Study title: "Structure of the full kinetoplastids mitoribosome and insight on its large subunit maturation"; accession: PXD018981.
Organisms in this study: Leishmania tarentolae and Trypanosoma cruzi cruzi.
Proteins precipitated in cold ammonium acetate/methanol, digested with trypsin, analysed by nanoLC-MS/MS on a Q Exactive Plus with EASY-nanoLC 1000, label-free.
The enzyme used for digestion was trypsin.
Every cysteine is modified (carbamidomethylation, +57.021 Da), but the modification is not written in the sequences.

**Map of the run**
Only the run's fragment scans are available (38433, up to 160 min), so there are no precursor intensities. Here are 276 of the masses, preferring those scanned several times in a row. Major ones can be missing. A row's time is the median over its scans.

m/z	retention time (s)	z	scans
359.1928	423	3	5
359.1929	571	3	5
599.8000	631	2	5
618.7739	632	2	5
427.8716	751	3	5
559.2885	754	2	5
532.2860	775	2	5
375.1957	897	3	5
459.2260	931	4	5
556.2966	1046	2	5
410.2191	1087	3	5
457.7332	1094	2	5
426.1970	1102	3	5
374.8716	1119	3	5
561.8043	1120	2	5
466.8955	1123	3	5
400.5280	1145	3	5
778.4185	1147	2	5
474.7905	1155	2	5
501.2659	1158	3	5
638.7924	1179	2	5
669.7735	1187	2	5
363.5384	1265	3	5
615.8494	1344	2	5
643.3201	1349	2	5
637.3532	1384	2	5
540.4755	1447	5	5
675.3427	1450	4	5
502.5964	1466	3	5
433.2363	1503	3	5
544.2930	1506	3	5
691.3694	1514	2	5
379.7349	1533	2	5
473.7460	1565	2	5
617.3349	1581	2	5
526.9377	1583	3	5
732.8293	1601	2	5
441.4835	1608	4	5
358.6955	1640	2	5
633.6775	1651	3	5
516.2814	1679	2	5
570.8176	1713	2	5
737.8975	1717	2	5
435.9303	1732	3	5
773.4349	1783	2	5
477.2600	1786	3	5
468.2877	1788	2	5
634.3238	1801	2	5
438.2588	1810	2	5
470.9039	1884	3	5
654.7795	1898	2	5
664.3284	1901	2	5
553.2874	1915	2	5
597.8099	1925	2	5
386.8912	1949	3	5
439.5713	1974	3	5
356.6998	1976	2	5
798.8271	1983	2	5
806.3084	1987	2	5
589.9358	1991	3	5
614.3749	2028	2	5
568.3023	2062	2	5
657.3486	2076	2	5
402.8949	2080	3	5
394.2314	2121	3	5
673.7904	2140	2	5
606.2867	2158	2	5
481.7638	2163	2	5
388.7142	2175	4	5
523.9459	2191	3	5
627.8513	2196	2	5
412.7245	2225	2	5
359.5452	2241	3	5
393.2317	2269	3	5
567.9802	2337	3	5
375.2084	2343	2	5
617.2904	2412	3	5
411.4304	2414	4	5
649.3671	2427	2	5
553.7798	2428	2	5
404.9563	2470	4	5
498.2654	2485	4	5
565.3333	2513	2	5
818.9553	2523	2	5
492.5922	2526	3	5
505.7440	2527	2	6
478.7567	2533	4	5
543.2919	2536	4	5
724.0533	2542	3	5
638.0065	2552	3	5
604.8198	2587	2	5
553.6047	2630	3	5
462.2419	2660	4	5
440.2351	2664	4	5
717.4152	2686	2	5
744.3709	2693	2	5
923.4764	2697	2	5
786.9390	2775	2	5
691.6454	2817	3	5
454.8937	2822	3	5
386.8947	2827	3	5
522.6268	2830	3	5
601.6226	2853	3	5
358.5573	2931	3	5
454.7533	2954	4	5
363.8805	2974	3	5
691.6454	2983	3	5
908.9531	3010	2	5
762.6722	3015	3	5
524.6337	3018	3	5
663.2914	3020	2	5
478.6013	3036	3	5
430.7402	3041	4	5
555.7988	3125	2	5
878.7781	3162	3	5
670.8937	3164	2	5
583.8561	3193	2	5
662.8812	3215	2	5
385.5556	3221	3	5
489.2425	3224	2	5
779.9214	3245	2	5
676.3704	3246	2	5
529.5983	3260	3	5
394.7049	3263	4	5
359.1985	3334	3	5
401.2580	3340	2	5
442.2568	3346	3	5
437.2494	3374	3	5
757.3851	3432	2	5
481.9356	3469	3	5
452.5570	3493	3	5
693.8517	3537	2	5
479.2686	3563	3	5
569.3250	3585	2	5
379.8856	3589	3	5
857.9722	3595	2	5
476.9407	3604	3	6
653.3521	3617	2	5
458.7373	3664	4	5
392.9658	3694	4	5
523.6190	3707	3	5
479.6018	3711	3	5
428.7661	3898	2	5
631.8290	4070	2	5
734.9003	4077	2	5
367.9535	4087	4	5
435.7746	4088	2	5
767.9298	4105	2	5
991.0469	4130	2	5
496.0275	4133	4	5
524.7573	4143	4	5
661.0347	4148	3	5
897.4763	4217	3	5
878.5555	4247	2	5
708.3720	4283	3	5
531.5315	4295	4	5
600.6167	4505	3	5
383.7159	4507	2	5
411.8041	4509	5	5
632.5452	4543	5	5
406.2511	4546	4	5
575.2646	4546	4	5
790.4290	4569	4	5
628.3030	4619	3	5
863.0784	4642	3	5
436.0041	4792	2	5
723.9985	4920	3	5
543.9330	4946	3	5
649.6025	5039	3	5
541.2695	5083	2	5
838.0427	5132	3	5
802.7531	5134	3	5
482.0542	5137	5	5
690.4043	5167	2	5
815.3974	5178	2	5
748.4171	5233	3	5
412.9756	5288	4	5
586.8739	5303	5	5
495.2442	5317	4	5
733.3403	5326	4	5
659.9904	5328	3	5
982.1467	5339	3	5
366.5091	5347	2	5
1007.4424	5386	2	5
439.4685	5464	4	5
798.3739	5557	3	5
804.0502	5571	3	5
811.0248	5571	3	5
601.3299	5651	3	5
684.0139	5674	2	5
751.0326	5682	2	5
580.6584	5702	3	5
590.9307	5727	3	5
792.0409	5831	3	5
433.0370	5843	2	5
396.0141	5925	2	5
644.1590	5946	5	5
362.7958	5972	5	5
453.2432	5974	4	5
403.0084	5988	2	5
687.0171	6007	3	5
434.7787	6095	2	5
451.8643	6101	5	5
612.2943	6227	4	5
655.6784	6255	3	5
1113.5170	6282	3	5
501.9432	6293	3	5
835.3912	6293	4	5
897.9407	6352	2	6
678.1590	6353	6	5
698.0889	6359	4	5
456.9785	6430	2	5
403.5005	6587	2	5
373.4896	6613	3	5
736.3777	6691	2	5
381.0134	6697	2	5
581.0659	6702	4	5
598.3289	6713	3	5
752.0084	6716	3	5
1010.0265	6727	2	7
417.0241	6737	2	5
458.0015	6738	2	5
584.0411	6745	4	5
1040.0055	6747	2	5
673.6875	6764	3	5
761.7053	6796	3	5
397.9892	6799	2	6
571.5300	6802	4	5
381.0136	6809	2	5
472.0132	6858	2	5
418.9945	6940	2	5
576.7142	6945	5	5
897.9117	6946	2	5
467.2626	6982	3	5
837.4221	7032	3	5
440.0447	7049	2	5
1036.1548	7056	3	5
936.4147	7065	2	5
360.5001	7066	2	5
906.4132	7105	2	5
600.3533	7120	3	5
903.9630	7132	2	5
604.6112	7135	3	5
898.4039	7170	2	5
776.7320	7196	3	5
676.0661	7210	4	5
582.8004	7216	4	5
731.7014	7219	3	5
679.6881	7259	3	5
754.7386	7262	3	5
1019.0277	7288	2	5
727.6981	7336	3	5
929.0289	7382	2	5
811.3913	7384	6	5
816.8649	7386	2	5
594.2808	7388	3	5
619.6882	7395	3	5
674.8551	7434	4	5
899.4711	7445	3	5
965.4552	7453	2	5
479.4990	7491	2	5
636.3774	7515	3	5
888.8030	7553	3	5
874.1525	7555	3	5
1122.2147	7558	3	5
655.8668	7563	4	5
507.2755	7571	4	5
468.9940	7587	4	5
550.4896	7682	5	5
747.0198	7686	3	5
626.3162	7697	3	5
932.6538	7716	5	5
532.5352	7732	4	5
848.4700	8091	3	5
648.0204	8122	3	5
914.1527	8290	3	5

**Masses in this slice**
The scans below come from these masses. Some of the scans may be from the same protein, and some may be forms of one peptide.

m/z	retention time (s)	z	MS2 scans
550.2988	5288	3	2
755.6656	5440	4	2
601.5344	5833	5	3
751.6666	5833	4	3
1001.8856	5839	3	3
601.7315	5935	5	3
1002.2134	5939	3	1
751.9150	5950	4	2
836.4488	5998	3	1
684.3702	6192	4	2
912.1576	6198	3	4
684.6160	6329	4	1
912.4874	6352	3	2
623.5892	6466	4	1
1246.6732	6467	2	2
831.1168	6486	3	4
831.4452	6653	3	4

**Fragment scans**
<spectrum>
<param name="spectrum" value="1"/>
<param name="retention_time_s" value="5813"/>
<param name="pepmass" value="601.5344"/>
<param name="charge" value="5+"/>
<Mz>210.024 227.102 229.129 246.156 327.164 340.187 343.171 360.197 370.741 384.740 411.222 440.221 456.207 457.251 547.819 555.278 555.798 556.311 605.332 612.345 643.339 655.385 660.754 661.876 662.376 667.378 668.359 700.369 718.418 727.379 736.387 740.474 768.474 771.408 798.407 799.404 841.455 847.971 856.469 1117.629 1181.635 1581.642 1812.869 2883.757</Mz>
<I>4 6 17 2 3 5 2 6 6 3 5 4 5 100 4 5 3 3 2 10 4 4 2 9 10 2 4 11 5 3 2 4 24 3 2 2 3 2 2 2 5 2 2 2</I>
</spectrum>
Best candidate: IRDKAAIPTQEVLMQKPELAAGSVPNAR (99%)
Protein: Uncharacterized protein (ECC02_001355, A0A7J6YFR7, Trypanosoma cruzi)
Matched peaks: int. PE at 227.102 | y4++ at 229.129 | y2 at 246.156 | int. PTQ at 327.164 | int. PEL at 340.187 | y3-NH3 at 343.171 | y3 at 360.197 | b7++ at 384.740 | int. PELA at 411.222 | y4-NH3 at 440.221 | int. PTQE at 456.207 | y4 at 457.251 | b10++ at 547.819 | int. PTQEV at 555.278 | y5 at 556.311 | b11++ at 612.345 | b6 at 655.385 | b12++ at 661.876 | b12++ isotope at 662.376 | int. PTQEVL at 668.359 | y7 at 700.369 | b13++ at 718.418 | a7 at 740.474 | b7 at 768.474 | y8 at 771.408 | y16++ at 841.455 | b15++ at 847.971 | y12 at 1181.635

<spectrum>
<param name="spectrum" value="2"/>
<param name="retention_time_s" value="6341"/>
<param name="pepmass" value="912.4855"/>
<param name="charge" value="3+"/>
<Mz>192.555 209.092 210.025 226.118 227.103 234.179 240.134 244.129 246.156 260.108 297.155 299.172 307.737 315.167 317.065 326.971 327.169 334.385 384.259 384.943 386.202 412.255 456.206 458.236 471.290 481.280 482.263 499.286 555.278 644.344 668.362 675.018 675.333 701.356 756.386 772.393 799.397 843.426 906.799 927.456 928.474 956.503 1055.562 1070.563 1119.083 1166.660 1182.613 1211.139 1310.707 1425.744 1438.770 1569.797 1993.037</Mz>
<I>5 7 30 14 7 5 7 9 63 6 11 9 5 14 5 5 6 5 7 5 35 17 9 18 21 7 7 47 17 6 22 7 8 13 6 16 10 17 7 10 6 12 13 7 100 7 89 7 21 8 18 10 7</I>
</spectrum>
Best candidate: DKAAIPTQEVLMQKPELAAGSVPN[Deamidated]AR (99%)
Protein: Uncharacterized protein (ECC02_001355, A0A7J6YFR7, Trypanosoma cruzi)
Matched peaks: b2-H2O at 226.118 | b2-NH3 at 227.103 | b2 at 244.129 | y2 at 246.156 | int. MQ at 260.108 | b3-H2O at 297.155 | b3 at 315.167 | int. PTQ at 327.169 | int. KAAI at 384.259 | b4 at 386.202 | int. PTQE at 456.206 | y4 at 458.236 | a5 at 471.290 | b5-H2O at 481.280 | b5-NH3 at 482.263 | b5 at 499.286 | int. PTQEV at 555.278 | y6 at 644.344 | int. PTQEVL at 668.362 | y7 at 701.356 | y8 at 772.393 | y9 at 843.426 | precursor-NH3+++ at 906.799 | y10 at 956.503 | y20++ at 1070.563 | y21++ at 1119.083 | y12 at 1182.613 | y23++ at 1211.139 | y13 at 1310.707 | b13 at 1425.744 | y14 at 1438.770 | y15 at 1569.797

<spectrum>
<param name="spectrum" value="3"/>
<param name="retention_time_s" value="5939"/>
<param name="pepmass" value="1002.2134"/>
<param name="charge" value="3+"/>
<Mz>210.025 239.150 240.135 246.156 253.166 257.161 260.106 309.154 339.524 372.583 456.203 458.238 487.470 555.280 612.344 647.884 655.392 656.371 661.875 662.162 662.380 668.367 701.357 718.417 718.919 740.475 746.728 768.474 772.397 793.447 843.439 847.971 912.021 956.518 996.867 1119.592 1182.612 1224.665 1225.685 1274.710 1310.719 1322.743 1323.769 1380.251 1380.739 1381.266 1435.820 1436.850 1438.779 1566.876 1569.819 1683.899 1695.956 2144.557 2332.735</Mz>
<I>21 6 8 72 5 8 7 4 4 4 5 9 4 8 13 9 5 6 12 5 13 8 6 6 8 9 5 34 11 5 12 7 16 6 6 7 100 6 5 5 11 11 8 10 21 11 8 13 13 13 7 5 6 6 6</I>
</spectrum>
Relative to scan 1, this peptide measures about 0.98 Da heavier. Shared peaks include that scan's b6, b7, b11++, b12++, b13++, b15++ and y2. Moved by the same mass: scan 1's y4 to 458.238, y7 to 701.357, y8 to 772.397, y12 to 1182.612.
Best candidate: IRDKAAIPTQEVLMQKPELAAGSVPN[Deamidated]AR (99%)
Protein: Uncharacterized protein (ECC02_001355, A0A7J6YFR7, Trypanosoma cruzi)
Matched peaks: y2 at 246.156 | b2-NH3 at 253.166 | b4++ at 257.161 | int. MQ at 260.106 | y4 at 458.238 | int. PTQEV at 555.280 | b11++ at 612.344 | b6 at 655.392 | b12++ at 661.875 | b12++ isotope at 662.380 | int. PTQEVL at 668.367 | y7 at 701.357 | b13++ at 718.417 | b13++ isotope at 718.919 | a7 at 740.475 | b7 at 768.474 | y8 at 772.397 | y9 at 843.439 | b15++ at 847.971 | b16++ at 912.021 | y10 at 956.518 | y12 at 1182.612 | b23++ at 1224.665 | y13 at 1310.719 | b12 at 1322.743 | b26++ at 1380.251 | b13 at 1435.820 | y14 at 1438.779 | b14 at 1566.876 | y15 at 1569.819

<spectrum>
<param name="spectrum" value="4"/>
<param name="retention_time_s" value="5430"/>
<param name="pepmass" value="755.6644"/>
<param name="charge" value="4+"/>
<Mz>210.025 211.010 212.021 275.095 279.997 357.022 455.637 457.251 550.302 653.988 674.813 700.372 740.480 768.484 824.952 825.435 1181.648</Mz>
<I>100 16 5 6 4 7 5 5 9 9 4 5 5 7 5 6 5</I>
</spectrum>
Relative to scan 1, the neutral mass is about 15.99 Da heavier. Shared peaks include scan 1's b7, y4, y7 and y12.
Best candidate: IRDKAAIPTQEVLM[Oxidation]QKPELAAGSVPNAR (60%)
Protein: Uncharacterized protein (ECC02_001355, A0A7J6YFR7, Trypanosoma cruzi), if the peptide is right
Matched peaks: y4 at 457.251 | y7 at 700.372 | a7 at 740.480 | b7 at 768.484 | y9-NH3 at 825.435 | y12 at 1181.648

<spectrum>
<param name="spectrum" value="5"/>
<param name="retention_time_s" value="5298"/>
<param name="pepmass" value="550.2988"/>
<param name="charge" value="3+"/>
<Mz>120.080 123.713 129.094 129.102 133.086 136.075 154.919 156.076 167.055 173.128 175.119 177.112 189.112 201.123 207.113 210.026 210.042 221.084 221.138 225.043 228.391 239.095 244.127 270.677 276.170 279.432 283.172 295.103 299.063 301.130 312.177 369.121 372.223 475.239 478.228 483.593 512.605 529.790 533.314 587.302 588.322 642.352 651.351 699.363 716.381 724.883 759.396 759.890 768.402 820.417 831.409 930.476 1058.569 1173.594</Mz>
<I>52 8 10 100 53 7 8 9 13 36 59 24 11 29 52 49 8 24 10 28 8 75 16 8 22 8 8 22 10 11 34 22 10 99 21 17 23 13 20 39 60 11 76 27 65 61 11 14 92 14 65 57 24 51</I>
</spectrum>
Best candidate: ISFKDKVDQLYHR (99%)
Protein: Uncharacterized protein (ECC02_001355, A0A7J6YFR7, Trypanosoma cruzi)
Matched peaks: imm(F) at 120.080 | imm(Y) at 136.075 | a2 at 173.128 | y1 at 175.119 | b2 at 201.123 | int. KD at 244.127 | int. FK at 276.170 | int. YH at 301.130 | y2 at 312.177 | int. KDK at 372.223 | y3 at 475.239 | int. SFKD at 478.228 | y11+++ at 483.593 | y12+++ at 512.605 | y8++ at 529.790 | y9++ at 587.302 | y4 at 588.322 | y10++ at 651.351 | y5 at 716.381 | y11++ at 724.883 | y12-H2O++ at 759.396 | y12-NH3++ at 759.890 | y12++ at 768.402 | y6 at 831.409 | y7 at 930.476 | y8 at 1058.569 | y9 at 1173.594

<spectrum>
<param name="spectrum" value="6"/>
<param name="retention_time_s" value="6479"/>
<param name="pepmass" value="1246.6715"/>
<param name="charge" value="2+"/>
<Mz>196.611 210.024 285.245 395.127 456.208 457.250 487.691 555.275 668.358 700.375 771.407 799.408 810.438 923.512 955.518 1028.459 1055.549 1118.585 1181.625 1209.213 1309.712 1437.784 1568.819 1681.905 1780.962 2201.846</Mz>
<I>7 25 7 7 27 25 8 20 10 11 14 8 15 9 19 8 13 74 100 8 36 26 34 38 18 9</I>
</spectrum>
Best candidate: AAIPTQEVLMQKPELAAGSVPNAR at M+1 (90%)
Protein: Uncharacterized protein (ECC02_001355, A0A7J6YFR7, Trypanosoma cruzi)
Matched peaks: int. PTQE at 456.208 | y4 at 457.250 | int. PTQEV at 555.275 | int. PTQEVL at 668.358 | y7 at 700.375 | y8 at 771.407 | b8 at 810.438 | b9 at 923.512 | y10 at 955.518 | y21++ at 1118.585 | y12 at 1181.625 | y13 at 1309.712 | y14 at 1437.784 | y15 at 1568.819 | y16 at 1681.905 | y17 at 1780.962

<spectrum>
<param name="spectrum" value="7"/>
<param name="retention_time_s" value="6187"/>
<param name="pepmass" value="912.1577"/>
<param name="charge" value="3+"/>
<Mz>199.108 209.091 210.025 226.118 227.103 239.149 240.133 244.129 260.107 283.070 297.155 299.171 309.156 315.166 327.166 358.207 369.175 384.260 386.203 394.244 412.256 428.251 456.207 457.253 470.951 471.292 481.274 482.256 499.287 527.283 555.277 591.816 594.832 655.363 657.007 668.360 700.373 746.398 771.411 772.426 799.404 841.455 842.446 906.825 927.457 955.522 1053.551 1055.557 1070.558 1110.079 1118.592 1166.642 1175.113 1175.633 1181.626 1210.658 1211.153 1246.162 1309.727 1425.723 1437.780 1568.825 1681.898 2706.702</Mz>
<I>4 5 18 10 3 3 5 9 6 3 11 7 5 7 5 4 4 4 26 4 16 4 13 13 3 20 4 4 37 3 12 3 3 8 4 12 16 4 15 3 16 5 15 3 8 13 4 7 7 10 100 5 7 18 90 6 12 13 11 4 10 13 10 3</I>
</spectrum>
Compared with scan 2, this peptide measures about 0.98 Da lighter. The peaks in common include that scan's b2, b3, b4 and b5. Moved by the same mass: scan 2's y4 to 457.253, y7 to 700.373, y8 to 771.411, y9 to 842.446, y10 to 955.522.
Best candidate: DKAAIPTQEVLMQKPELAAGSVPNAR (99%)
Protein: Uncharacterized protein (ECC02_001355, A0A7J6YFR7, Trypanosoma cruzi)
Matched peaks: int. PT at 199.108 | b2-H2O at 226.118 | b2-NH3 at 227.103 | b2 at 244.129 | int. MQ at 260.107 | b3-H2O at 297.155 | int. PTQ-H2O at 309.156 | b3 at 315.166 | int. PTQ at 327.166 | a4 at 358.207 | b4-NH3 at 369.175 | int. KAAI at 384.260 | b4 at 386.203 | int. PTQE at 456.207 | y4 at 457.253 | a5 at 471.292 | b5-H2O at 481.274 | b5-NH3 at 482.256 | b5 at 499.287 | b10++ at 527.283 | int. PTQEV at 555.277 | y13++ at 655.363 | int. PTQEVL at 668.360 | y7 at 700.373 | y8 at 771.411 | y16++ at 841.455 | y9 at 842.446 | y10 at 955.522 | b10 at 1053.551 | y21-NH3++ at 1110.079 | y21++ at 1118.592 | b11 at 1166.642 | y12 at 1181.626 | y23++ at 1210.658 | y23++ isotope at 1211.153 | y24++ at 1246.162 | y13 at 1309.727 | y14 at 1437.780 | y15 at 1568.825 | y16 at 1681.898

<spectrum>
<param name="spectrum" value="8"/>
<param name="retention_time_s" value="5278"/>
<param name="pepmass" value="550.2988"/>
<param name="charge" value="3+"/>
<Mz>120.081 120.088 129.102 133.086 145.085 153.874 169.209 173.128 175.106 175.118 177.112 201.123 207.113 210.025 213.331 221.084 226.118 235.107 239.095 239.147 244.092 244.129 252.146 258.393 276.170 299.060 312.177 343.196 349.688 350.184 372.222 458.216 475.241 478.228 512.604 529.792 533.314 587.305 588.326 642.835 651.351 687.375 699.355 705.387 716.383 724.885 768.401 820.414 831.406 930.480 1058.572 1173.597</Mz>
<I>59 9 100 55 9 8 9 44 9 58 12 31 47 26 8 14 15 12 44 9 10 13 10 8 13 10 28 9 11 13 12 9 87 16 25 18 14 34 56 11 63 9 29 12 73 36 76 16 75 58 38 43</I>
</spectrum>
Same precursor as scan 5 and at about the same time. Shared peaks include that scan's y8, y8++, y9, y9++, y10++, y11++, y12++ and y12+++.
Best candidate: ISFKDKVDQLYHR (99%)
Protein: Uncharacterized protein (ECC02_001355, A0A7J6YFR7, Trypanosoma cruzi)
Matched peaks: imm(F) at 120.081 | a2 at 173.128 | y1 at 175.118 | b2 at 201.123 | int. SF-CO at 207.113 | int. SF at 235.107 | int. DQ at 244.092 | int. KD at 244.129 | int. FK at 276.170 | y2 at 312.177 | int. DKV at 343.196 | y5-NH3++ at 350.184 | int. KDK at 372.222 | y3-NH3 at 458.216 | y3 at 475.241 | int. SFKD at 478.228 | y12+++ at 512.604 | y8++ at 529.792 | y9++ at 587.305 | y4 at 588.326 | y10-NH3++ at 642.835 | y10++ at 651.351 | y5-NH3 at 699.355 | y5 at 716.383 | y11++ at 724.885 | y12++ at 768.401 | y6 at 831.406 | y7 at 930.480 | y8 at 1058.572 | y9 at 1173.597

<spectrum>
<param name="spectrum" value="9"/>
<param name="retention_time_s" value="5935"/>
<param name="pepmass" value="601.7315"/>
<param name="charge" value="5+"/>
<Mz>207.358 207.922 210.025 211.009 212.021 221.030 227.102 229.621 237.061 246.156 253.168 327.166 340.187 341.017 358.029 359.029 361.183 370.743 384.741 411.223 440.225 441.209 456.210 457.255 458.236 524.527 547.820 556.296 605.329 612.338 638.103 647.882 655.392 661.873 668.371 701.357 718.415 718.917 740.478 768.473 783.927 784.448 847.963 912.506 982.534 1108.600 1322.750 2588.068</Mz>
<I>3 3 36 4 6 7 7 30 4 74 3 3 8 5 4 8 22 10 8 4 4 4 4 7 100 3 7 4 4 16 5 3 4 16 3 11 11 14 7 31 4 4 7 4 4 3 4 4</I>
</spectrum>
The same neutral mass as scan 3, at another charge and at about the same time. The peaks in common include that scan's b11++, b12, b12++, b13++, b15++, y2, y4 and y7.
Best candidate: IRDKAAIPTQEVLMQKPELAAGSVPN[Deamidated]AR (90%)
Protein: Uncharacterized protein (ECC02_001355, A0A7J6YFR7, Trypanosoma cruzi)
Matched peaks: int. PE at 227.102 | y4++ at 229.621 | y2 at 246.156 | b2-NH3 at 253.168 | int. PTQ at 327.166 | int. PEL at 340.187 | y3 at 361.183 | b7++ at 384.741 | int. PELA at 411.223 | y4-H2O at 440.225 | y4-NH3 at 441.209 | int. PTQE at 456.210 | y4 at 458.236 | b10++ at 547.820 | b11++ at 612.338 | b6 at 655.392 | b12++ at 661.873 | y7 at 701.357 | b13++ at 718.415 | b13++ isotope at 718.917 | a7 at 740.478 | b7 at 768.473 | b15++ at 847.963 | b20-NH3++ at 1108.600 | b12 at 1322.750

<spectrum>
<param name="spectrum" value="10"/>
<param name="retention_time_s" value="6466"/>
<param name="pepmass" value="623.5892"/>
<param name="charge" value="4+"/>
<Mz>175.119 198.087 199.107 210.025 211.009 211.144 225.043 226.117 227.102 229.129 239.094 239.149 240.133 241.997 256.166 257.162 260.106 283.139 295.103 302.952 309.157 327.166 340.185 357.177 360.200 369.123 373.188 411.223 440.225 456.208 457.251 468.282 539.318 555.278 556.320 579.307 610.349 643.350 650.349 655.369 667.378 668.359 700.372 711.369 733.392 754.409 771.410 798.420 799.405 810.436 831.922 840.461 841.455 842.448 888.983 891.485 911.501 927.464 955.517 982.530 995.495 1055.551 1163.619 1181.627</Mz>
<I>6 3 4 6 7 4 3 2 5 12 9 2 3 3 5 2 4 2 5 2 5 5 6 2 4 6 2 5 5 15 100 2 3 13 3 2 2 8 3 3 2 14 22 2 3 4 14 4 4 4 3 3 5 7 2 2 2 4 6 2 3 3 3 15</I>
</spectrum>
Compared with scan 7, this peptide measures about 243.12 Da lighter. The peaks in common include that scan's y4, y7, y8, y9, y12, y13++ and y16++. Shifted by that mass: that scan's b5 to 256.166 (b3 here), b10 to 810.436 (b8 here).
Best candidate: AAIPTQEVLMQKPELAAGSVPNAR (99%)
Protein: Uncharacterized protein (ECC02_001355, A0A7J6YFR7, Trypanosoma cruzi)
Matched peaks: y1 at 175.119 | int. PT at 199.107 | int. IP at 211.144 | int. PE at 227.102 | y4++ at 229.129 | b3 at 256.166 | int. QK at 257.162 | int. MQ at 260.106 | int. PNA at 283.139 | int. PTQ-H2O at 309.157 | int. PTQ at 327.166 | int. PEL at 340.185 | int. QEV at 357.177 | y3 at 360.200 | int. LMQ at 373.188 | int. PELA at 411.223 | y4-NH3 at 440.225 | int. PTQE at 456.208 | y4 at 457.251 | int. KPEL at 468.282 | int. PTQEV at 555.278 | y5 at 556.320 | y6 at 643.350 | y13++ at 655.369 | int. PTQEVL at 668.359 | y7 at 700.372 | b7 at 711.369 | y8 at 771.410 | b8 at 810.436 | y16++ at 841.455 | y9 at 842.448 | y12-H2O at 1163.619 | y12 at 1181.627

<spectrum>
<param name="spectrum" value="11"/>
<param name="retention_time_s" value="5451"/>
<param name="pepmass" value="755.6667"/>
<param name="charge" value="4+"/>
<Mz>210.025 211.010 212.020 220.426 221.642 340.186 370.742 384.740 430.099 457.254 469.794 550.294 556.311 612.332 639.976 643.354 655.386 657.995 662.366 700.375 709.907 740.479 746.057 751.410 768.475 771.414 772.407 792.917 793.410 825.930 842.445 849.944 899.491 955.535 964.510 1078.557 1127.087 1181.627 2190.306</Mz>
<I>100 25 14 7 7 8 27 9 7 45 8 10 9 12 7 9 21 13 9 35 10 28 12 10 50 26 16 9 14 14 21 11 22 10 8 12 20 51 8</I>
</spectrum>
Relative to scan 1, the neutral mass is about 16.00 Da heavier. The peaks in common include that scan's b7, b7++, b11++, y4, y5, y7, y8 and y12.
Best candidate: IRDKAAIPTQEVLM[Oxidation]QKPELAAGSVPNAR (90%)
Protein: Uncharacterized protein (ECC02_001355, A0A7J6YFR7, Trypanosoma cruzi)
Matched peaks: int. PEL at 340.186 | b7++ at 384.740 | y4 at 457.254 | y5 at 556.311 | b11++ at 612.332 | y6 at 643.354 | b6 at 655.386 | y7 at 700.375 | b13-NH3++ at 709.907 | a7 at 740.479 | precursor-NH3++++ at 751.410 | b7 at 768.475 | y8 at 771.414 | y15++ at 792.917 | y9 at 842.445 | y10 at 955.535 | y12 at 1181.627

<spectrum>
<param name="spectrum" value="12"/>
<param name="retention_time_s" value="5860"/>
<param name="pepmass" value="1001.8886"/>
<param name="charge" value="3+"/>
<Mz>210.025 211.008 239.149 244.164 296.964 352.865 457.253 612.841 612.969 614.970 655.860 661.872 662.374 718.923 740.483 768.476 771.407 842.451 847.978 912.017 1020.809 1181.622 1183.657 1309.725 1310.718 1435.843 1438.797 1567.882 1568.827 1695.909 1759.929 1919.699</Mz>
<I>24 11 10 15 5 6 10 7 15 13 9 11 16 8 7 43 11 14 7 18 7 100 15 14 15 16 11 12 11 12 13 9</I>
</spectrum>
The same neutral mass as scan 1, at another charge. The peaks in common include that scan's b7, b12++, b15++, y4, y8 and y12.
Best candidate: IRDKAAIPTQEVLMQKPELAAGSVPNAR (90%)
Protein: Uncharacterized protein (ECC02_001355, A0A7J6YFR7, Trypanosoma cruzi)
Matched peaks: y4 at 457.253 | b12++ at 661.872 | b12++ isotope at 662.374 | a7 at 740.483 | b7 at 768.476 | y8 at 771.407 | y9 at 842.451 | b15++ at 847.978 | b16++ at 912.017 | y12 at 1181.622 | y13 at 1309.725 | y13 isotope at 1310.718 | b13 at 1435.843 | y15 at 1568.827

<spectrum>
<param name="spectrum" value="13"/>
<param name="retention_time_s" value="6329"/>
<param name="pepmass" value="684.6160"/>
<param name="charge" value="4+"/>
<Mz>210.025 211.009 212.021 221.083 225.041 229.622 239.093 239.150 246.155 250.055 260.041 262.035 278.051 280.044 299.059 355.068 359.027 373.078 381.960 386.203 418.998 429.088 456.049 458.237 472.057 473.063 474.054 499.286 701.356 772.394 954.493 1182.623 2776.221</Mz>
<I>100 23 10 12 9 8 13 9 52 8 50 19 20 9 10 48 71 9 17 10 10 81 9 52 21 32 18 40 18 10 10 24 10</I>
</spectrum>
The same neutral mass as scan 2, in a different charge state and at about the same time. Shared peaks include scan 2's b4, b5, y2, y4, y7, y8 and y12.
Best candidate: DKAAIPTQEVLMQKPELAAGSVPN[Deamidated]AR (90%)
Protein: Uncharacterized protein (ECC02_001355, A0A7J6YFR7, Trypanosoma cruzi)
Matched peaks: y4++ at 229.622 | y2 at 246.155 | b4 at 386.203 | y4 at 458.237 | b5 at 499.286 | y7 at 701.356 | y8 at 772.394 | b9 at 954.493 | y12 at 1182.623

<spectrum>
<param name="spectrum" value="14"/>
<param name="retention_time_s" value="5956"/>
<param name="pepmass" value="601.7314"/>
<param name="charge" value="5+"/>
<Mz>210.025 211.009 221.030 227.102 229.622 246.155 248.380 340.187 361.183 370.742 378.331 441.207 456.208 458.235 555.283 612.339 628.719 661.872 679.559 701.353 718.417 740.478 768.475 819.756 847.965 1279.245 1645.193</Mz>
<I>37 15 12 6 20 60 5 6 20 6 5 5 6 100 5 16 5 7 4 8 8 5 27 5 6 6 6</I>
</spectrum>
Same precursor as scan 9 and at about the same time. Shared peaks include that scan's b12++, b13++, b15++, y2, y3, y4, y4++ and y7.
Best candidate: IRDKAAIPTQEVLMQKPELAAGSVPN[Deamidated]AR (90%)
Protein: Uncharacterized protein (ECC02_001355, A0A7J6YFR7, Trypanosoma cruzi)
Matched peaks: int. PE at 227.102 | y4++ at 229.622 | y2 at 246.155 | int. PEL at 340.187 | y3 at 361.183 | y4-NH3 at 441.207 | int. PTQE at 456.208 | y4 at 458.235 | b11++ at 612.339 | b12++ at 661.872 | y7 at 701.353 | b13++ at 718.417 | a7 at 740.478 | b7 at 768.475 | b15++ at 847.965

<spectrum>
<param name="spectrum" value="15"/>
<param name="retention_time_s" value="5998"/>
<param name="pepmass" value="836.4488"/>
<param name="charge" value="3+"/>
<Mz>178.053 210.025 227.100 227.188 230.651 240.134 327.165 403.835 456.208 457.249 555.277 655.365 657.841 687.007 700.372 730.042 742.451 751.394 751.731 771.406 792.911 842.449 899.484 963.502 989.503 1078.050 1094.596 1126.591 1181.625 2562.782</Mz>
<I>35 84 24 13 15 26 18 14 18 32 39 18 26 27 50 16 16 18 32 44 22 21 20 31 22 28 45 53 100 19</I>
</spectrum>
Compared with scan 10, the neutral mass is about 16.00 Da heavier. The peaks in common include scan 10's y4, y7, y8, y9, y12 and y13++.
Best candidate: AAIPTQEVLM[Oxidation]QKPELAAGSVPNAR (90%)
Protein: Uncharacterized protein (ECC02_001355, A0A7J6YFR7, Trypanosoma cruzi)
Matched peaks: int. PE at 227.100 | int. PTQ at 327.165 | int. PTQE at 456.208 | y4 at 457.249 | int. PTQEV at 555.277 | y13++ at 655.365 | y7 at 700.372 | y21+++ at 751.394 | y21+++ isotope at 751.731 | y8 at 771.406 | y15++ at 792.911 | y9 at 842.449 | y18++ at 963.502 | y20++ at 1078.050 | y21++ at 1126.591 | y12 at 1181.625

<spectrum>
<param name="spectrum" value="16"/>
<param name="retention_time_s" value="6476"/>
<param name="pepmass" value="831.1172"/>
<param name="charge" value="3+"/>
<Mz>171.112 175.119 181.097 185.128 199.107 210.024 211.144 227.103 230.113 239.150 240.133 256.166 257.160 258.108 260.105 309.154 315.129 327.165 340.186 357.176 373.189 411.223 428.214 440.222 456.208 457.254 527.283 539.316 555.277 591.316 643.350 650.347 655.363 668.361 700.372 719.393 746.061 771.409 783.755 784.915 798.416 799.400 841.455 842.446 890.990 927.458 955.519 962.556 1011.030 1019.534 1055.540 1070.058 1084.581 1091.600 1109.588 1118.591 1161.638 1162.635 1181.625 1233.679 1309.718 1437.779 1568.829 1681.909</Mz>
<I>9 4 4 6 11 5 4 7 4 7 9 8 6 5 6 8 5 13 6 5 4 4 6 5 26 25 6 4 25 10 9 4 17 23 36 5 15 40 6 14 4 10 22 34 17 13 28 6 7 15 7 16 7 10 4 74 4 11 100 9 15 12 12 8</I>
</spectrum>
Same neutral mass as scan 10, in a different charge state and at about the same time. Recurring here: that scan's y4, y6, y7, y8, y9, y12, y13++ and y16++.
Best candidate: AAIPTQEVLMQKPELAAGSVPNAR (99%)
Protein: Uncharacterized protein (ECC02_001355, A0A7J6YFR7, Trypanosoma cruzi)
Matched peaks: int. PT-CO at 171.112 | y1 at 175.119 | int. PT-H2O at 181.097 | int. AI at 185.128 | int. PT at 199.107 | int. IP at 211.144 | int. PE at 227.103 | int. TQ at 230.113 | b3 at 256.166 | int. QK at 257.160 | int. QE at 258.108 | int. MQ at 260.105 | int. PTQ-H2O at 309.154 | int. PTQ at 327.165 | int. PEL at 340.186 | int. QEV at 357.176 | int. LMQ at 373.189 | int. PELA at 411.223 | y4-NH3 at 440.222 | int. PTQE at 456.208 | y4 at 457.254 | int. PTQEV at 555.277 | y12++ at 591.316 | y6 at 643.350 | y13++ at 655.363 | int. PTQEVL at 668.361 | y7 at 700.372 | y14++ at 719.393 | y21+++ at 746.061 | y8 at 771.409 | y22+++ at 783.755 | y15++ at 784.915 | y16++ at 841.455 | y9 at 842.446 | y17++ at 890.990 | y19-NH3++ at 1011.030 | y19++ at 1019.534 | y20++ at 1070.058 | y11 at 1084.581 | y21-H2O++ at 1109.588 | y21++ at 1118.591 | y12 at 1181.625 | y13 at 1309.718 | y14 at 1437.779 | y15 at 1568.829 | y16 at 1681.909

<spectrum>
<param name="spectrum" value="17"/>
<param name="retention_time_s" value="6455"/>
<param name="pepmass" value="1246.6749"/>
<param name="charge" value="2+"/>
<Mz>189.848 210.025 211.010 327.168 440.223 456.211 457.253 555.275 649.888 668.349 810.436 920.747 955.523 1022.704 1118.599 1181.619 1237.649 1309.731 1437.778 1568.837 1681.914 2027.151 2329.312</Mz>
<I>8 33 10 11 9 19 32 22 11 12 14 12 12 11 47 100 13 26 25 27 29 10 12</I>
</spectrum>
Best candidate: AAIPTQEVLMQKPELAAGSVPNAR at M+1 (90%)
Protein: Uncharacterized protein (ECC02_001355, A0A7J6YFR7, Trypanosoma cruzi)
Matched peaks: int. PTQ at 327.168 | y4-NH3 at 440.223 | int. PTQE at 456.211 | y4 at 457.253 | int. PTQEV at 555.275 | b8 at 810.436 | y10 at 955.523 | y21++ at 1118.599 | y12 at 1181.619 | precursor-NH3++ at 1237.649 | y13 at 1309.731 | y14 at 1437.778 | y15 at 1568.837 | y16 at 1681.914

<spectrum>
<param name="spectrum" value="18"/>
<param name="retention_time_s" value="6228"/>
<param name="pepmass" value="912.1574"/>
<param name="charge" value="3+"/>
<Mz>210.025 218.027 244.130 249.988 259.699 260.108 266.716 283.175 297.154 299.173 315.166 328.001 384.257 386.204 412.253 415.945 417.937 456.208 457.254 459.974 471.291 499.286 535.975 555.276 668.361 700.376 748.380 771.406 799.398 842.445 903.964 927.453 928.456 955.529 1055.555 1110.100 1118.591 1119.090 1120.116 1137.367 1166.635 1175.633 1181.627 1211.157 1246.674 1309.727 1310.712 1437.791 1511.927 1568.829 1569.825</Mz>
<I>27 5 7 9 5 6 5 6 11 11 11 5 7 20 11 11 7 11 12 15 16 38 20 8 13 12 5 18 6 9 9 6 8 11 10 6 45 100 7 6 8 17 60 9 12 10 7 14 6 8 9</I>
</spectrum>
Same precursor as scan 7. Recurring here: that scan's y8, y9, y10, y12, y13, y14, y15 and y21++.
Best candidate: DKAAIPTQEVLMQKPELAAGSVPNAR (99%)
Protein: Uncharacterized protein (ECC02_001355, A0A7J6YFR7, Trypanosoma cruzi)
Matched peaks: b2 at 244.130 | int. MQ at 260.108 | b3-H2O at 297.154 | b3 at 315.166 | int. KAAI at 384.257 | b4 at 386.204 | int. PTQE at 456.208 | y4 at 457.254 | a5 at 471.291 | b5 at 499.286 | int. PTQEV at 555.276 | int. PTQEVL at 668.361 | y7 at 700.376 | y8 at 771.406 | y9 at 842.445 | y10 at 955.529 | y21++ at 1118.591 | y21++ isotope at 1119.090 | b11 at 1166.635 | y12 at 1181.627 | y13 at 1309.727 | y14 at 1437.791 | y15 at 1568.829 | y15 isotope at 1569.825

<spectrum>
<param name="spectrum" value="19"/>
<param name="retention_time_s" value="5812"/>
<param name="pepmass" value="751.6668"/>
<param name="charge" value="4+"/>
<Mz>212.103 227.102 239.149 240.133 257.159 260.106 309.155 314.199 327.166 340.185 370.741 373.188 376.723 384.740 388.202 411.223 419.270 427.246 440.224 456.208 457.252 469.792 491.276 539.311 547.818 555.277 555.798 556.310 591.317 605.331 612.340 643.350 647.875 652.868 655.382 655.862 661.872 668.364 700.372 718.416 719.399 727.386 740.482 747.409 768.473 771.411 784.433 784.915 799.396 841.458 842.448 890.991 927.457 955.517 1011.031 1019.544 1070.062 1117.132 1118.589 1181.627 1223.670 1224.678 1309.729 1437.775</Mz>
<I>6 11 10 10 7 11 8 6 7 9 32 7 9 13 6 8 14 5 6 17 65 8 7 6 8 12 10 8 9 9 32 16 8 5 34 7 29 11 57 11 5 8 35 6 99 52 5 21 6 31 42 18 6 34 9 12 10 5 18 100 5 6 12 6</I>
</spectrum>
The same neutral mass as scan 1, at another charge and at about the same time. The peaks in common include scan 1's b12++, b13++, y4, y5, y7, y8, y12 and y16++.
Best candidate: IRDKAAIPTQEVLMQKPELAAGSVPNAR (99%)
Protein: Uncharacterized protein (ECC02_001355, A0A7J6YFR7, Trypanosoma cruzi)
Matched peaks: int. PN at 212.103 | int. PE at 227.102 | b4++ at 257.159 | int. MQ at 260.106 | int. PTQ-H2O at 309.155 | int. PTQ at 327.166 | int. PEL at 340.185 | int. LMQ at 373.188 | b7++ at 384.740 | int. MQK at 388.202 | int. PELA at 411.223 | y4-NH3 at 440.224 | int. PTQE at 456.208 | y4 at 457.252 | b10-NH3++ at 539.311 | b10++ at 547.818 | int. PTQEV at 555.277 | y5 at 556.310 | y12++ at 591.317 | b11++ at 612.340 | y6 at 643.350 | b12-H2O++ at 652.868 | b6 at 655.382 | b12++ at 661.872 | int. PTQEVL at 668.364 | y7 at 700.372 | b13++ at 718.416 | y14++ at 719.399 | a7 at 740.482 | precursor-NH3++++ at 747.409 | b7 at 768.473 | y8 at 771.411 | y15++ at 784.915 | y16++ at 841.458 | y9 at 842.448 | y17++ at 890.991 | y10 at 955.517 | y19-NH3++ at 1011.031 | y19++ at 1019.544 | y20++ at 1070.062 | b20++ at 1117.132 | y21++ at 1118.589 | y12 at 1181.627 | b11 at 1223.670 | b23++ at 1224.678 | y13 at 1309.729 | y14 at 1437.775

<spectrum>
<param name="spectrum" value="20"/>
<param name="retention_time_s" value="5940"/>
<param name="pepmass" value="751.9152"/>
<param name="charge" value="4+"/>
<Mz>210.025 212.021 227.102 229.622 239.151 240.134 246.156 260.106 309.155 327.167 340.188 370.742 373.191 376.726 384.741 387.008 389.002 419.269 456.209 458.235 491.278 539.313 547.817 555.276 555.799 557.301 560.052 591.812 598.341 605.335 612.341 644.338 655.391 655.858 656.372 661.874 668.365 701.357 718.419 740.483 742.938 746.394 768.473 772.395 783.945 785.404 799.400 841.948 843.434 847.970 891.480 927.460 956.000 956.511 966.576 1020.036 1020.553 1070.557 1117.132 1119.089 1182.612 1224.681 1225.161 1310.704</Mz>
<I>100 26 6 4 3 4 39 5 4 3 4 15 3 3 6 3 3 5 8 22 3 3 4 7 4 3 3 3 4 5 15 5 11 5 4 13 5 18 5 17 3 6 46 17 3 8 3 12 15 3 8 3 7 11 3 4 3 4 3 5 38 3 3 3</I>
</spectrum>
The same neutral mass as scan 9, at another charge and at about the same time. Recurring here: scan 9's b11++, b12++, b13++, b15++, y2, y4, y4++ and y7.
Best candidate: IRDKAAIPTQEVLMQKPELAAGSVPN[Deamidated]AR (99%)
Protein: Uncharacterized protein (ECC02_001355, A0A7J6YFR7, Trypanosoma cruzi)
Matched peaks: int. PE at 227.102 | y4++ at 229.622 | y2 at 246.156 | int. MQ at 260.106 | int. PTQ-H2O at 309.155 | int. PTQ at 327.167 | int. PEL at 340.188 | int. LMQ at 373.191 | b7++ at 384.741 | int. PTQE at 456.209 | y4 at 458.235 | b10-NH3++ at 539.313 | b10++ at 547.817 | int. PTQEV at 555.276 | y5 at 557.301 | y12++ at 591.812 | b11++ at 612.341 | y6 at 644.338 | b6 at 655.391 | y13++ at 655.858 | b12++ at 661.874 | int. PTQEVL at 668.365 | y7 at 701.357 | b13++ at 718.419 | a7 at 740.483 | y21+++ at 746.394 | b7 at 768.473 | y8 at 772.395 | b14++ at 783.945 | y15++ at 785.404 | y16++ at 841.948 | y9 at 843.434 | b15++ at 847.970 | y17++ at 891.480 | y18++ at 956.000 | y10 at 956.511 | b9 at 966.576 | y19++ at 1020.036 | y20++ at 1070.557 | b20++ at 1117.132 | y21++ at 1119.089 | y12 at 1182.612 | b23++ at 1224.681 | y13 at 1310.704

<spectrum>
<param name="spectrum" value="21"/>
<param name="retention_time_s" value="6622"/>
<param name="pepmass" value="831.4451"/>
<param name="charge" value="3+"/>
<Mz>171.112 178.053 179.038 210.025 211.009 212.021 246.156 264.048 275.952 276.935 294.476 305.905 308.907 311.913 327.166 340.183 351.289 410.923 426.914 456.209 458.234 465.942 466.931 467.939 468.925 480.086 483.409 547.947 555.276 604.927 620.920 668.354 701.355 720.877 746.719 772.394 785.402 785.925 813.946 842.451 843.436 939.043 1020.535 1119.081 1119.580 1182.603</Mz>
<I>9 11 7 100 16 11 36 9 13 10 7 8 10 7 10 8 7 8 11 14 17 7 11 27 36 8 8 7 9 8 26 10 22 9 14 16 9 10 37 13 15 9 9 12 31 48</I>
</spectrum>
Against scan 16, the neutral mass is about 0.98 Da heavier. Moved by the same mass, divided by the ion's charge: scan 16's y4 to 458.234, y7 to 701.355, y8 to 772.394, y9 to 843.436, y15++ to 785.402.
Best candidate: AAIPTQEVLMQKPELAAGSVPN[Deamidated]AR (90%)
Protein: Uncharacterized protein (ECC02_001355, A0A7J6YFR7, Trypanosoma cruzi)
Matched peaks: y2 at 246.156 | int. PTQ at 327.166 | int. PEL at 340.183 | int. PTQE at 456.209 | y4 at 458.234 | int. PTQEV at 555.276 | y7 at 701.355 | y8 at 772.394 | y15++ at 785.402 | y9 at 843.436 | y21++ at 1119.081 | y21++ isotope at 1119.580

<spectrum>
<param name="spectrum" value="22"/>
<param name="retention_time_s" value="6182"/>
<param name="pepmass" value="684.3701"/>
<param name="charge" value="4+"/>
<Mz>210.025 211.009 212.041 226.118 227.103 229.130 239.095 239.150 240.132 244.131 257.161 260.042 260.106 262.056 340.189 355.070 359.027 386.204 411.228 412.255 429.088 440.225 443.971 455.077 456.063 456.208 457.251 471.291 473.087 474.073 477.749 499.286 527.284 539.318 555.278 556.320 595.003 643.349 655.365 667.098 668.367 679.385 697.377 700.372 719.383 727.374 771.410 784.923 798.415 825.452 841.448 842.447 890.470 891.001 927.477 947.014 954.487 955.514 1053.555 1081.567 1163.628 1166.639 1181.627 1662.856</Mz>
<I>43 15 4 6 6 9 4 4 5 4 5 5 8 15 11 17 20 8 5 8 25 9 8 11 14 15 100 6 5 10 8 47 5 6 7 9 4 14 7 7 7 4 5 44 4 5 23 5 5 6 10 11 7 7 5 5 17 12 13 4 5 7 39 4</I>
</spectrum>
Same neutral mass as scan 7, at another charge and at about the same time. The peaks in common include scan 7's b11, y4, y7, y8, y9, y12, y13++ and y16++.
Best candidate: DKAAIPTQEVLMQKPELAAGSVPNAR (99%)
Protein: Uncharacterized protein (ECC02_001355, A0A7J6YFR7, Trypanosoma cruzi)
Matched peaks: b2-H2O at 226.118 | b2-NH3 at 227.103 | y4++ at 229.130 | b2 at 244.131 | int. QK at 257.161 | int. MQ at 260.106 | b7-H2O++ at 340.189 | b4 at 386.204 | y4-NH3 at 440.225 | int. PTQE at 456.208 | y4 at 457.251 | a5 at 471.291 | b9++ at 477.749 | b5 at 499.286 | b10++ at 527.284 | int. PTQEV at 555.278 | y5 at 556.320 | y6 at 643.349 | y13++ at 655.365 | b7-H2O at 679.385 | y7 at 700.372 | y14++ at 719.383 | y8 at 771.410 | y15++ at 784.923 | b8 at 825.452 | y16++ at 841.448 | y9 at 842.447 | b16++ at 890.470 | y17++ at 891.001 | b17++ at 947.014 | b9 at 954.487 | b10 at 1053.555 | b21-NH3++ at 1081.567 | y12-H2O at 1163.628 | b11 at 1166.639 | y12 at 1181.627

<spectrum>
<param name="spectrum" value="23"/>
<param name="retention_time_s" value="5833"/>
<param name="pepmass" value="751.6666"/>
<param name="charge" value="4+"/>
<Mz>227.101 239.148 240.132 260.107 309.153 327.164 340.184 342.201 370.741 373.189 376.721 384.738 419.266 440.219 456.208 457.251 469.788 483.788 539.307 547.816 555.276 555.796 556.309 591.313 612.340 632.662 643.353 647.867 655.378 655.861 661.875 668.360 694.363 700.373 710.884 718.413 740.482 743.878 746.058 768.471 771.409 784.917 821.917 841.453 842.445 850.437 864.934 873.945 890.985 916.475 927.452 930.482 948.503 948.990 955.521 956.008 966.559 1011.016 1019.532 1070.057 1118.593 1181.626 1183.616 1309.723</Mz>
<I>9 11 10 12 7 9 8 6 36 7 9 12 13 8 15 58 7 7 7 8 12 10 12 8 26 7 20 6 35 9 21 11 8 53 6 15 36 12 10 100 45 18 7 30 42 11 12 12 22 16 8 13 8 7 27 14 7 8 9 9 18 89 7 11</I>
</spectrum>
Same precursor as scan 19 and at about the same time. The peaks in common include that scan's y12++, y13, y15++, y16++, y17++, y19++, y20++ and y21++.
Best candidate: IRDKAAIPTQEVLMQKPELAAGSVPNAR (99%)
Protein: Uncharacterized protein (ECC02_001355, A0A7J6YFR7, Trypanosoma cruzi)
Matched peaks: int. PE at 227.101 | int. MQ at 260.107 | int. PTQ-H2O at 309.153 | int. PTQ at 327.164 | int. PEL at 340.184 | int. EVL at 342.201 | int. LMQ at 373.189 | b7++ at 384.738 | y4-NH3 at 440.219 | int. PTQE at 456.208 | y4 at 457.251 | b9++ at 483.788 | b10-NH3++ at 539.307 | b10++ at 547.816 | int. PTQEV at 555.276 | y5 at 556.309 | y12++ at 591.313 | b11++ at 612.340 | y6 at 643.353 | b6 at 655.378 | b12++ at 661.875 | int. PTQEVL at 668.360 | y7 at 700.373 | y14-NH3++ at 710.884 | b13++ at 718.413 | y21+++ at 746.058 | b7 at 768.471 | y8 at 771.409 | y15++ at 784.917 | y16++ at 841.453 | y9 at 842.445 | y17++ at 890.985 | y10 at 955.521 | b9 at 966.559 | y19-NH3++ at 1011.016 | y19++ at 1019.532 | y20++ at 1070.057 | y21++ at 1118.593 | y12 at 1181.626 | y13 at 1309.723

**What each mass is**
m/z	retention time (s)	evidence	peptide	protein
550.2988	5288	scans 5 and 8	ISFKDKVDQLYHR	Uncharacterized protein (A0A7J6YFR7)
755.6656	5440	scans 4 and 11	IRDKAAIPTQEVLM[Oxidation]QKPELAAGSVPNAR	Uncharacterized protein (A0A7J6YFR7)
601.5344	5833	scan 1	IRDKAAIPTQEVLMQKPELAAGSVPNAR	Uncharacterized protein (A0A7J6YFR7)
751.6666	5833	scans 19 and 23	IRDKAAIPTQEVLMQKPELAAGSVPNAR	Uncharacterized protein (A0A7J6YFR7)
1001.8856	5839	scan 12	IRDKAAIPTQEVLMQKPELAAGSVPNAR	Uncharacterized protein (A0A7J6YFR7)
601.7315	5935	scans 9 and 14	IRDKAAIPTQEVLMQKPELAAGSVPN[Deamidated]AR	Uncharacterized protein (A0A7J6YFR7)
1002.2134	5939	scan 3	IRDKAAIPTQEVLMQKPELAAGSVPN[Deamidated]AR	Uncharacterized protein (A0A7J6YFR7)
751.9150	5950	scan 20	IRDKAAIPTQEVLMQKPELAAGSVPN[Deamidated]AR	Uncharacterized protein (A0A7J6YFR7)
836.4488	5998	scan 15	AAIPTQEVLM[Oxidation]QKPELAAGSVPNAR	Uncharacterized protein (A0A7J6YFR7)
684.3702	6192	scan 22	DKAAIPTQEVLMQKPELAAGSVPNAR	Uncharacterized protein (A0A7J6YFR7)
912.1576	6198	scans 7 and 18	DKAAIPTQEVLMQKPELAAGSVPNAR	Uncharacterized protein (A0A7J6YFR7)
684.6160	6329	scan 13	DKAAIPTQEVLMQKPELAAGSVPN[Deamidated]AR	Uncharacterized protein (A0A7J6YFR7)
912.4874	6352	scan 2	DKAAIPTQEVLMQKPELAAGSVPN[Deamidated]AR	Uncharacterized protein (A0A7J6YFR7)
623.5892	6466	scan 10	AAIPTQEVLMQKPELAAGSVPNAR	Uncharacterized protein (A0A7J6YFR7)
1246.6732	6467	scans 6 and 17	AAIPTQEVLMQKPELAAGSVPNAR at M+1	Uncharacterized protein (A0A7J6YFR7)
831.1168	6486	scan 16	AAIPTQEVLMQKPELAAGSVPNAR	Uncharacterized protein (A0A7J6YFR7)
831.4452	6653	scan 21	AAIPTQEVLMQKPELAAGSVPN[Deamidated]AR	Uncharacterized protein (A0A7J6YFR7)

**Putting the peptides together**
- Scans 1, 2, 3, 5, 6, 7, 8, 9, 10, 11, 12, 13, 14, 15, 16, 17, 18, 19, 20, 21, 22 and 23: 4 peptides of Uncharacterized protein (ECC02_001355, A0A7J6YFR7, Trypanosoma cruzi). These scans cover residues 385-425 of its 442 residues. Scan 4 may belong here too.